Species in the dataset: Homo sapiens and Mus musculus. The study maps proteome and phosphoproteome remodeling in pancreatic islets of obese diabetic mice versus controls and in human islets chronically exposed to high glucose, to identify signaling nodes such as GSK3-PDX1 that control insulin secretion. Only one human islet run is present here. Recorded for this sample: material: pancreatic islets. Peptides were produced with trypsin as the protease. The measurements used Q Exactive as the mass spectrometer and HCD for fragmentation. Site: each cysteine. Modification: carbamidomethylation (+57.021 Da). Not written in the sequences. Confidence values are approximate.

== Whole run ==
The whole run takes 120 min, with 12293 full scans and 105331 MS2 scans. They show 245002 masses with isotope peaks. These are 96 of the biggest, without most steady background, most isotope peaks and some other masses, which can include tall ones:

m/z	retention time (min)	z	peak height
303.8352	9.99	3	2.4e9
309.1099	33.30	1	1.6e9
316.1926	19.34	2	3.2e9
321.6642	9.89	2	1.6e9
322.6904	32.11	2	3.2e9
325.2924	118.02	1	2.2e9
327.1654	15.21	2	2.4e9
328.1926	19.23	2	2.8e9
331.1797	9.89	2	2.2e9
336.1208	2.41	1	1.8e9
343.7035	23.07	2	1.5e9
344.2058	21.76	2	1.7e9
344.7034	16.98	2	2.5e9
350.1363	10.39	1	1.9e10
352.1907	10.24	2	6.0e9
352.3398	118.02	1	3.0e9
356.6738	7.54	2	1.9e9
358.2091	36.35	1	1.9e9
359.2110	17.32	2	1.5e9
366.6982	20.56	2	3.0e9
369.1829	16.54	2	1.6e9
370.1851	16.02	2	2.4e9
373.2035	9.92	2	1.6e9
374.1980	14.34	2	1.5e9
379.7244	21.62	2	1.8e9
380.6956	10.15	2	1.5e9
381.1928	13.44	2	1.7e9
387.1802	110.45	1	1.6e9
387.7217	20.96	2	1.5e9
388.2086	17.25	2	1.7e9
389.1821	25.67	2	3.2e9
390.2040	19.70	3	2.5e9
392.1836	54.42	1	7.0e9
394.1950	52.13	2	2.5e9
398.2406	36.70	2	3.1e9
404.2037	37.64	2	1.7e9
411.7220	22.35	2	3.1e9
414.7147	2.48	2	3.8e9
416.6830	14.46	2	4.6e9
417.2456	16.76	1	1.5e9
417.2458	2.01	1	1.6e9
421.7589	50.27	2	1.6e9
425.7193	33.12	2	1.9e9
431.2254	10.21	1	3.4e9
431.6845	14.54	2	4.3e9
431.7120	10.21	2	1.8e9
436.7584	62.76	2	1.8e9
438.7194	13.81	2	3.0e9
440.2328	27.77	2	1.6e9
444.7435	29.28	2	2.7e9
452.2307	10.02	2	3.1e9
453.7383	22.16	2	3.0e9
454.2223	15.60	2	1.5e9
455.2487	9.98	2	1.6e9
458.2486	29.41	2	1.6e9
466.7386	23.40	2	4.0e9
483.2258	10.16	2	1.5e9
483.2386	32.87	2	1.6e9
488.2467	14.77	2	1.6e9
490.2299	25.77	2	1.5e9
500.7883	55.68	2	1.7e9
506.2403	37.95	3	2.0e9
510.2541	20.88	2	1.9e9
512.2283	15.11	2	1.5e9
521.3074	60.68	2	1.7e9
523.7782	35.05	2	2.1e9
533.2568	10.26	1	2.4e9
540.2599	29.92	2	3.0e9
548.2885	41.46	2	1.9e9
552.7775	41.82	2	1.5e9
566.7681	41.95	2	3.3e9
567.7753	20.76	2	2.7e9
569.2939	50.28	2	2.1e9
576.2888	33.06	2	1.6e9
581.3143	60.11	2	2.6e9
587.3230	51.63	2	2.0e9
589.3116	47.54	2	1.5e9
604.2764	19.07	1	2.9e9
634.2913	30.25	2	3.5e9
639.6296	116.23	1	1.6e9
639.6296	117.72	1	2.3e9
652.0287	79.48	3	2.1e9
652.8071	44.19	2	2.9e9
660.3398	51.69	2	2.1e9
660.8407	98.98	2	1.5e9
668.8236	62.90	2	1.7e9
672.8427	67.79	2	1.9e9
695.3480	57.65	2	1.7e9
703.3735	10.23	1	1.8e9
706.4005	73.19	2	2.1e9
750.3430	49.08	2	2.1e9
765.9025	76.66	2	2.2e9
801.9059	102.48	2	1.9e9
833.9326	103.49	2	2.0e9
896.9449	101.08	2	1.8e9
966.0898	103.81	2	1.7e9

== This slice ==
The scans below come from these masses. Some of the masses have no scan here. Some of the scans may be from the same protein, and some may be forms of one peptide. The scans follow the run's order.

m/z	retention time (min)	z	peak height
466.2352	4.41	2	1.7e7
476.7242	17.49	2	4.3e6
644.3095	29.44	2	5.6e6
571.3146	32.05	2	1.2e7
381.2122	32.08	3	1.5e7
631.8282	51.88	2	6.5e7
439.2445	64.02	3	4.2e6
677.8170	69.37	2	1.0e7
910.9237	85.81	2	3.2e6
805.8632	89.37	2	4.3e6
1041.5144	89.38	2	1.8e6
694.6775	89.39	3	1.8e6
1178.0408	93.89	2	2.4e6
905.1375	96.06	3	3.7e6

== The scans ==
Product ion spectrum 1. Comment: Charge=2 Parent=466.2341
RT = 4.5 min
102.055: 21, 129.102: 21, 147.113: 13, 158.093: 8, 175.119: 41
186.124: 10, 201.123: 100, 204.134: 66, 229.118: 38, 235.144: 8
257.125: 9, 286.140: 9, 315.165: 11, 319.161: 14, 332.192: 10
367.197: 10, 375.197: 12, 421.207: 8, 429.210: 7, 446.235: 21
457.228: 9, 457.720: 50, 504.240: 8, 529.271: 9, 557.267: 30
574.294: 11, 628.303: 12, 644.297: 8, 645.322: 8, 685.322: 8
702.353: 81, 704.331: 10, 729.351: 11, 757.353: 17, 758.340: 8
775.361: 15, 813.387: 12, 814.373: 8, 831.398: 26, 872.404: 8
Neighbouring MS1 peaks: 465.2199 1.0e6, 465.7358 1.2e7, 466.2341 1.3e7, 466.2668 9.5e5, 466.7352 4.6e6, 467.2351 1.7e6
Fragment matches: 102.055 -> Imm-E | 158.093 -> y1-NH3 | 175.119 -> y1 | 375.197 -> y3 | 457.228 -> precursor-H2O++ | 457.720 -> precursor-NH3++ | 504.240 -> y4 | 529.271 -> a5 | 557.267 -> b5 | 628.303 -> b6 | 704.331 -> y6 | 729.351 -> a7 | 757.353 -> b7 | 758.340 -> y7-NH3 | 775.361 -> y7
Peptide candidates:
1. RAAEEAER [95%]
From: Hepatocyte growth factor-regulated tyrosine kinase substrate (HGS, O14964)
Likely also present: VEGAQNQGK (2+, m/z 465.74): 147.113 -> y1 | 204.134 -> y2 | 229.118 -> b2 | 286.140 -> b3 | 332.192 -> y3 | 446.235 -> y4 | 574.294 -> y5 | 702.353 -> y7 | 831.398 -> y8

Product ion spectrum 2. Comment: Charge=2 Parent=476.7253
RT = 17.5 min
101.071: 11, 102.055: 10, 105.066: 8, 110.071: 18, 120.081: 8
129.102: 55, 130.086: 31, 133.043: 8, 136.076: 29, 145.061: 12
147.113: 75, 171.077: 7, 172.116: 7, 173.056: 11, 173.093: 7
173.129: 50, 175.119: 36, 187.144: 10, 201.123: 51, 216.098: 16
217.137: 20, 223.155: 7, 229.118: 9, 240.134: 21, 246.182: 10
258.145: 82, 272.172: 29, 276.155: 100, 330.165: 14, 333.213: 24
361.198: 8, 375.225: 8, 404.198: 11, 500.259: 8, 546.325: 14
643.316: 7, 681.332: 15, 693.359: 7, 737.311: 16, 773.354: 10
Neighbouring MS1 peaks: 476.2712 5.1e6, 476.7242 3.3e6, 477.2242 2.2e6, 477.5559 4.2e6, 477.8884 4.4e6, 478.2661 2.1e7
Fragment matches: 129.102 -> y1-H2O | 130.086 -> y1-NH3 | 145.061 -> a2 | 147.113 -> y1 | 173.056 -> b2 | 246.182 -> y2 | 333.213 -> y3 | 546.325 -> y5 | 693.359 -> y6
Peptide candidates:
1. DGSM(ox)NVSVK [99%]
From: Intermembrane lipid transfer protein VPS13C (VPS13C, Q709C8)

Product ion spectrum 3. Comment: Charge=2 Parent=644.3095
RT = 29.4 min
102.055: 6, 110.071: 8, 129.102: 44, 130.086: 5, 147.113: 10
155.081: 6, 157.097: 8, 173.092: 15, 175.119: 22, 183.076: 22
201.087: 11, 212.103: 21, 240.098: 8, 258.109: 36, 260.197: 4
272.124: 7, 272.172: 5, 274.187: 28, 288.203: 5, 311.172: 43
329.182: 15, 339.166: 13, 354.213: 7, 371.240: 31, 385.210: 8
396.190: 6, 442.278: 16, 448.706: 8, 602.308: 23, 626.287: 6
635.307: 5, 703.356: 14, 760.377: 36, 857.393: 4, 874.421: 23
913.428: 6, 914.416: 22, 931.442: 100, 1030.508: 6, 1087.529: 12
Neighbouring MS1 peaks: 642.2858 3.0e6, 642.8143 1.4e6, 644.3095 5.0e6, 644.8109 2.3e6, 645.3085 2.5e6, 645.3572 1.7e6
Fragment matches: 102.055 -> a1 | 129.102 -> internal-GV-CO | 157.097 -> internal-GV | 173.092 -> a2 | 175.119 -> y1 | 183.076 -> b2-H2O | 201.087 -> b2 | 240.098 -> b3-H2O | 258.109 -> b3 | 274.187 -> y2 | 339.166 -> b4-H2O | 354.213 -> y3-NH3 | 371.240 -> y3 | 396.190 -> b5-H2O | 442.278 -> y4 | 602.308 -> y5 | 635.307 -> precursor-H2O++ | 703.356 -> y6 | 760.377 -> y7 | 857.393 -> y8-NH3 | 874.421 -> y8 | 913.428 -> y9-H2O | 914.416 -> y9-NH3 | 931.442 -> y9 | 1030.508 -> y10 | 1087.529 -> y11
Peptide candidates:
1. EAGVGNGTCAPVR [99%]
From: m7GpppX diphosphatase (DCPS, Q96C86)

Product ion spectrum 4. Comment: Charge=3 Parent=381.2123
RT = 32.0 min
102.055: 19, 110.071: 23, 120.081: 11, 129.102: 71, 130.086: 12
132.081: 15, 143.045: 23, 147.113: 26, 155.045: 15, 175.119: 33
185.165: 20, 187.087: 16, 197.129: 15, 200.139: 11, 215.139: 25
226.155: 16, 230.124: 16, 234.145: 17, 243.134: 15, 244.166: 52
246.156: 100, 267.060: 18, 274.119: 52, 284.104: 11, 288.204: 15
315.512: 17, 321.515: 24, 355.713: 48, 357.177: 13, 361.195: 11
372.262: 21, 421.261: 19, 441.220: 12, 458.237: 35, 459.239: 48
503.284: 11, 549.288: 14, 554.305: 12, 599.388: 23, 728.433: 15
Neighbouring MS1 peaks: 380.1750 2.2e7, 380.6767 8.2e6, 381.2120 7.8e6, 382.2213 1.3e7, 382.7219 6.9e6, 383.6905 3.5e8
Fragment matches: 102.055 -> Imm-E | 129.102 -> y1-H2O | 130.086 -> y1-NH3 | 147.113 -> y1 | 155.045 -> b2-NH3 | 226.155 -> y2-H2O | 244.166 -> y2 | 355.713 -> y6-H2O++ | 357.177 -> internal-LEN | 372.262 -> y3 | 421.261 -> y7++ | 441.220 -> b8-NH3++ | 599.388 -> y5 | 728.433 -> y6
Peptide candidates:
1. NGELENIKPK [99%]
From: Platelet-activating factor acetylhydrolase IB subunit alpha2 (PAFAH1B2, P68402)

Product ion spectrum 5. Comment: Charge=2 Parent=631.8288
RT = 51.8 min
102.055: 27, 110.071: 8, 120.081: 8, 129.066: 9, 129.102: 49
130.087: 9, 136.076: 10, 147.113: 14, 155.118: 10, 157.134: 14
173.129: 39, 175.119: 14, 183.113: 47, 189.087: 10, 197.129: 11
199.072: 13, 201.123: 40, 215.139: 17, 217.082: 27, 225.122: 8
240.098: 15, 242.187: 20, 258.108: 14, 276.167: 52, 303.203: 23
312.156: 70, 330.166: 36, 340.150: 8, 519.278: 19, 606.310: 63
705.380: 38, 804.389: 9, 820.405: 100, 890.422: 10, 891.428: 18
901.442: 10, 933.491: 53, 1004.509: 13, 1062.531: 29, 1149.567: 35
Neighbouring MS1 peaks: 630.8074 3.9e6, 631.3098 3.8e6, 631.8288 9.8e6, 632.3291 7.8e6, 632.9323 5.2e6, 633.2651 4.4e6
Fragment matches: 102.055 -> Imm-E | 129.102 -> y1-H2O | 130.087 -> y1-NH3 | 147.113 -> y1 | 173.129 -> a2 | 183.113 -> b2-H2O | 189.087 -> internal-SE-CO | 199.072 -> internal-SE-H2O | 201.123 -> b2 | 217.082 -> internal-SE | 303.203 -> y3 | 312.156 -> b3-H2O | 330.166 -> b3 | 519.278 -> y5 | 606.310 -> y6 | 705.380 -> y7 | 820.405 -> y8 | 933.491 -> y9 | 1062.531 -> y10 | 1149.567 -> y11
Peptide candidates:
1. LSEIDVSSEGVK [99%]
From: EF-hand domain-containing protein D2 (EFHD2, Q96C19)

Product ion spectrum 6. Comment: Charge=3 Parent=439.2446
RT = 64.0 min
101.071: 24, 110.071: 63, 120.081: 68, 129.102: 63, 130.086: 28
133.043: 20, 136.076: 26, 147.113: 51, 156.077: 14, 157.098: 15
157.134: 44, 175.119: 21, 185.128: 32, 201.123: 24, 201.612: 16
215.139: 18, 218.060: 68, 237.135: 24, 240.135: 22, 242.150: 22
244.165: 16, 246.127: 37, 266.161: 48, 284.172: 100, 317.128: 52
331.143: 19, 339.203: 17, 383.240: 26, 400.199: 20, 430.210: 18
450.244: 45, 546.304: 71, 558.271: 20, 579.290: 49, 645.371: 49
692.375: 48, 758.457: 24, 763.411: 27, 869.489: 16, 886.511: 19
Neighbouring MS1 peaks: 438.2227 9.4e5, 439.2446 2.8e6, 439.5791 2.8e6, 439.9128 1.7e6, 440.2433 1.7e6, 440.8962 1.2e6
Fragment matches: 101.071 -> Imm-Q | 110.071 -> Imm-H | 129.102 -> a2 | 130.086 -> y1-NH3 | 133.043 -> Imm-C(cam) | 136.076 -> Imm-Y | 147.113 -> y1 | 157.098 -> b2 | 218.060 -> internal-GC | 237.135 -> internal-VH | 242.150 -> internal-IQ | 266.161 -> y2-H2O | 284.172 -> y2 | 317.128 -> b3 | 331.143 -> internal-GCI | 383.240 -> y3 | 400.199 -> internal-YVH | 430.210 -> b4 | 546.304 -> y4 | 558.271 -> b5 | 645.371 -> y5 | 758.457 -> y6 | 869.489 -> y7-NH3 | 886.511 -> y7
Peptide candidates:
1. VGCIQIVYVHK [99%]
From: Intermembrane lipid transfer protein VPS13C (VPS13C, Q709C8)

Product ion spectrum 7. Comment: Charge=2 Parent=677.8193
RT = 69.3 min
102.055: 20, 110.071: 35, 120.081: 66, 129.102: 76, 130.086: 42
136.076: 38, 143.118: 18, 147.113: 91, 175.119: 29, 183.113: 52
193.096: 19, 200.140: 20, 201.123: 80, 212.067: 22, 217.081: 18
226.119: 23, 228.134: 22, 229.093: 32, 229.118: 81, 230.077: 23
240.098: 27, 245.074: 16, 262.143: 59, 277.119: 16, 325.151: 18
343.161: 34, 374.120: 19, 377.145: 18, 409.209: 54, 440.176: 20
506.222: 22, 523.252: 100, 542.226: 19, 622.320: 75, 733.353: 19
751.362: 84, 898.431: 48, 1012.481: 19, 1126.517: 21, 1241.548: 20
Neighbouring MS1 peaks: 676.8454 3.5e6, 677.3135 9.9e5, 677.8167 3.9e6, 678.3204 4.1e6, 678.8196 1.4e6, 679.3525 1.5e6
Fragment matches: 102.055 -> Imm-E | 120.081 -> Imm-F | 129.102 -> y1-H2O | 130.086 -> y1-NH3 | 147.113 -> y1 | 201.123 -> a2 | 229.093 -> internal-NN | 229.118 -> b2 | 230.077 -> internal-DN | 262.143 -> y2 | 277.119 -> internal-FE | 325.151 -> b3-H2O | 343.161 -> b3 | 377.145 -> internal-NFD | 409.209 -> y3 | 440.176 -> b4-NH3 | 506.222 -> y4-NH3 | 523.252 -> y4 | 622.320 -> y5 | 733.353 -> y6-H2O | 751.362 -> y6 | 898.431 -> y7 | 1012.481 -> y8 | 1126.517 -> y9 | 1241.548 -> y10
Peptide candidates:
1. LDNNFEVNFDK [99%]
From: Intermembrane lipid transfer protein VPS13C (VPS13C, Q709C8)

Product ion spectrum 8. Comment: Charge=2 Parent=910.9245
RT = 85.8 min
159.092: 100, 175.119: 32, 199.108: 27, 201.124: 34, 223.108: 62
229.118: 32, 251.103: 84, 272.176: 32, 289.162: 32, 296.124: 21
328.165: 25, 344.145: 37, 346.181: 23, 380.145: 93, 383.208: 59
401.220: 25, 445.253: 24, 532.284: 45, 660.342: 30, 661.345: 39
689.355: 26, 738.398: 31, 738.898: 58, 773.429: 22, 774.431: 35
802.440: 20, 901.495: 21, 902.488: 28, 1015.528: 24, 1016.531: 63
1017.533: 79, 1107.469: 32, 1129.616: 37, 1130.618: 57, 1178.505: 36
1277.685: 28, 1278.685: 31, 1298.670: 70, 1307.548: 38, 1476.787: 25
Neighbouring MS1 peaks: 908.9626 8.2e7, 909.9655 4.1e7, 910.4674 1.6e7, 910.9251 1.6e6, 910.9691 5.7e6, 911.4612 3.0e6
Fragment matches: 159.092 -> Imm-W | 383.208 -> b3-H2O | 401.220 -> b3 | 1107.469 -> y9 | 1178.505 -> y10 | 1307.548 -> y11
Peptide candidates:
1. LTWLEASEIEDEEEK [90%]
From: Arf-GAP with Rho-GAP domain, ANK repeat and PH domain-containing protein 1 (ARAP1, Q96P48)

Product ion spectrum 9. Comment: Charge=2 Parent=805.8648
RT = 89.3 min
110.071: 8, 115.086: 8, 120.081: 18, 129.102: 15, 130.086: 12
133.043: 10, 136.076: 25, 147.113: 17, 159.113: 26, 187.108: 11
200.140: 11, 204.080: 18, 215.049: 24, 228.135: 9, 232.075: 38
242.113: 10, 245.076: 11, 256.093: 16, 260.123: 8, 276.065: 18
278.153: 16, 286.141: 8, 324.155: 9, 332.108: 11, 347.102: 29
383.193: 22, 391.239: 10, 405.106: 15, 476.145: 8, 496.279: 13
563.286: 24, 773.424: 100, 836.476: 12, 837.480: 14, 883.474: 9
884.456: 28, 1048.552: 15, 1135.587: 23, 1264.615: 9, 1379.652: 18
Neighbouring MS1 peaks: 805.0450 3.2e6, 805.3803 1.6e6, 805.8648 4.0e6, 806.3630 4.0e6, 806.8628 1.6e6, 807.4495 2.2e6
Fragment matches: 120.081 -> Imm-F | 129.102 -> y1-H2O | 130.086 -> y1-NH3 | 133.043 -> Imm-C(cam) | 147.113 -> y1 | 204.080 -> a2 | 232.075 -> b2 | 245.076 -> internal-DE | 276.065 -> internal-CD | 278.153 -> y2 | 286.141 -> internal-LGD | 332.108 -> internal-DES | 347.102 -> b3 | 383.193 -> internal-PLGD | 391.239 -> y3 | 405.106 -> internal-CDE | 476.145 -> b4 | 496.279 -> internal-PLGDI | 563.286 -> y5 | 773.424 -> y7 | 883.474 -> y8-H2O | 884.456 -> y8-NH3 | 1048.552 -> y9 | 1135.587 -> y10 | 1264.615 -> y11 | 1379.652 -> y12
Peptide candidates:
1. ACDESFQPLGDIMK [99%]
From: GRB10-interacting GYF protein 2 (GIGYF2, Q6Y7W6)

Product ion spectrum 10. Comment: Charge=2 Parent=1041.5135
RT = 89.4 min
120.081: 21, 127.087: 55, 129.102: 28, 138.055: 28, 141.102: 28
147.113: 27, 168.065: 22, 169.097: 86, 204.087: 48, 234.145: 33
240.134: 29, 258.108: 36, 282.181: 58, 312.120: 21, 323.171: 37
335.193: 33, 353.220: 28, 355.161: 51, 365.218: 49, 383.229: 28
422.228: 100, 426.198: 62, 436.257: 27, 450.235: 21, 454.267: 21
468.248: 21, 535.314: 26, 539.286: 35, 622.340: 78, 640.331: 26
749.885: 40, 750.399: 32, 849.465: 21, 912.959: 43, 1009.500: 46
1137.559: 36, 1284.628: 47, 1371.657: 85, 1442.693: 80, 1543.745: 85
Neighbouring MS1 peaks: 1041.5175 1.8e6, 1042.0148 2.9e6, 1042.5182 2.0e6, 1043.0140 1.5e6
Fragment matches: 120.081 -> Imm-F | 129.102 -> y1-H2O | 141.102 -> internal-AP-CO | 147.113 -> y1 | 169.097 -> internal-AP | 234.145 -> y2 | 240.134 -> internal-APA | 258.108 -> b3 | 282.181 -> internal-PAL | 335.193 -> y3 | 353.220 -> internal-APAL | 355.161 -> b4 | 383.229 -> internal-PALT | 422.228 -> y4 | 426.198 -> b5 | 454.267 -> internal-PALTA | 535.314 -> y5 | 539.286 -> b6 | 622.340 -> y6 | 640.331 -> b7 | 849.465 -> y8 | 912.959 -> y17++ | 1009.500 -> y9 | 1137.559 -> y10 | 1284.628 -> y11 | 1371.657 -> y12 | 1442.693 -> y13 | 1543.745 -> y14
Peptide candidates:
1. ADAPALTASFQCNLSLSTSK [99%]
From: Intermembrane lipid transfer protein VPS13C (VPS13C, Q709C8)

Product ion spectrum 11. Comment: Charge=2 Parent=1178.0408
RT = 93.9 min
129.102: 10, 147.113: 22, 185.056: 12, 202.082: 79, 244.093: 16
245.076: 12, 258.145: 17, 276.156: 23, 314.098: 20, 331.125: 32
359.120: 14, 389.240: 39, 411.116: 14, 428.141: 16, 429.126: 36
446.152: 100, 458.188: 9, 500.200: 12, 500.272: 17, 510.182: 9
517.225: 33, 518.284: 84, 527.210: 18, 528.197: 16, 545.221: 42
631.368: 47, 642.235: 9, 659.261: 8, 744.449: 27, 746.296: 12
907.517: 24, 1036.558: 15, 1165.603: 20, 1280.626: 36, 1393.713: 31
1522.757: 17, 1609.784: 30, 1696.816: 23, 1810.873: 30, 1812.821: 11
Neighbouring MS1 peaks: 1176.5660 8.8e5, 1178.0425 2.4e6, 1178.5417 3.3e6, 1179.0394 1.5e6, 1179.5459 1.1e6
Fragment matches: 129.102 -> y1-H2O | 147.113 -> y1 | 185.056 -> b2-NH3 | 202.082 -> b2 | 244.093 -> internal-NE | 245.076 -> internal-ED | 258.145 -> y2-H2O | 276.156 -> y2 | 314.098 -> b3-NH3 | 331.125 -> b3 | 359.120 -> internal-NED | 389.240 -> y3 | 428.141 -> b4-H2O | 429.126 -> b4-NH3 | 446.152 -> b4 | 458.188 -> internal-NEDV | 500.272 -> y4-H2O | 517.225 -> a5 | 518.284 -> y4 | 527.210 -> b5-H2O | 528.197 -> b5-NH3 | 545.221 -> b5 | 631.368 -> y5 | 642.235 -> b6-NH3 | 659.261 -> b6 | 744.449 -> y6 | 746.296 -> b7 | 907.517 -> y7 | 1036.558 -> y8 | 1165.603 -> y9 | 1280.626 -> y10 | 1393.713 -> y11 | 1522.757 -> y12 | 1609.784 -> y13 | 1696.816 -> y14 | 1810.873 -> y15
Peptide candidates:
1. SNEDVNSSELDEEYLIELEK [99%]
From: Tetratricopeptide repeat protein 1 (TTC1, Q99614)

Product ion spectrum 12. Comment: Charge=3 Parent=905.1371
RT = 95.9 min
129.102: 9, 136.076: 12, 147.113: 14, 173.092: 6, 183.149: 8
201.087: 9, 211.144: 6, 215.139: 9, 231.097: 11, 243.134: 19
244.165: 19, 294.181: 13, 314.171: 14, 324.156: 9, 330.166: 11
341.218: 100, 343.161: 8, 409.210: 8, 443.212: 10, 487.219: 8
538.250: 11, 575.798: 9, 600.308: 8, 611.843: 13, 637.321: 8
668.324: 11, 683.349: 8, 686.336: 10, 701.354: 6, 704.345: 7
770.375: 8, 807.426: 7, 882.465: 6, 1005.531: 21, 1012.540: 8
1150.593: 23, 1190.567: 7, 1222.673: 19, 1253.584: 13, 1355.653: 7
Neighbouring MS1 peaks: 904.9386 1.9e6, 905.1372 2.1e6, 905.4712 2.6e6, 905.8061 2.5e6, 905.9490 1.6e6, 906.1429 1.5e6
Fragment matches: 129.102 -> y1-H2O | 136.076 -> Imm-Y | 147.113 -> y1 | 173.092 -> b2 | 183.149 -> internal-LP-CO | 211.144 -> internal-LP | 215.139 -> internal-LT | 231.097 -> internal-TE | 244.165 -> y2 | 324.156 -> internal-PPE | 341.218 -> y3 | 343.161 -> b4-H2O | 487.219 -> internal-PPEY | 611.843 -> y11++ | 686.336 -> b7-H2O | 701.354 -> internal-PPEYLT | 704.345 -> b7 | 1005.531 -> y18++ | 1012.540 -> y9 | 1190.567 -> b11 | 1222.673 -> y11
Peptide candidates:
1. ATSTTELPPEYLTSPLSQQSQLPPK [90%]
From: Hepatocyte growth factor-regulated tyrosine kinase substrate (HGS, O14964)
Likely also present: LEAELGNM(ox)QGLVEDFK (2+, m/z 904.95): 243.134 -> b2 | 294.181 -> y2 | 314.171 -> b3 | 409.210 -> y3 | 443.212 -> b4 | 538.250 -> y4 | 637.321 -> y5 | 807.426 -> y7 | 1253.584 -> y11

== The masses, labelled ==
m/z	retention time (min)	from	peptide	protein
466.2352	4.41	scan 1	RAAEEAER	HGS
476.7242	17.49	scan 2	DGSM(ox)NVSVK	VPS13C
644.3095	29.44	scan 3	EAGVGNGTCAPVR	DCPS
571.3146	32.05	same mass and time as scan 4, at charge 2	NGELENIKPK	PAFAH1B2
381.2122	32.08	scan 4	NGELENIKPK	PAFAH1B2
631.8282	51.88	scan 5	LSEIDVSSEGVK	EFHD2
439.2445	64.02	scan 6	VGCIQIVYVHK	VPS13C
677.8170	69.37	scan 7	LDNNFEVNFDK	VPS13C
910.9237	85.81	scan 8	LTWLEASEIEDEEEK	ARAP1
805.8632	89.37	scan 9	ACDESFQPLGDIMK	GIGYF2
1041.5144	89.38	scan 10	ADAPALTASFQCNLSLSTSK	VPS13C
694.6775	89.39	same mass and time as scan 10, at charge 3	ADAPALTASFQCNLSLSTSK	VPS13C
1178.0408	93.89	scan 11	SNEDVNSSELDEEYLIELEK	TTC1
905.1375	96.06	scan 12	ATSTTELPPEYLTSPLSQQSQLPPK	HGS

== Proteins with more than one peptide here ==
- Scans 1 and 12: 2 peptides of Hepatocyte growth factor-regulated tyrosine kinase substrate (HGS, O14964). These scans cover residues 227-251 and 497-504 of its 777 residues.
- Scans 2, 6, 7 and 10: 4 peptides of Intermembrane lipid transfer protein VPS13C (VPS13C, Q709C8). These scans cover residues 1700-1710, 1986-1994, 2123-2142 and 3156-3166 of its 3753 residues.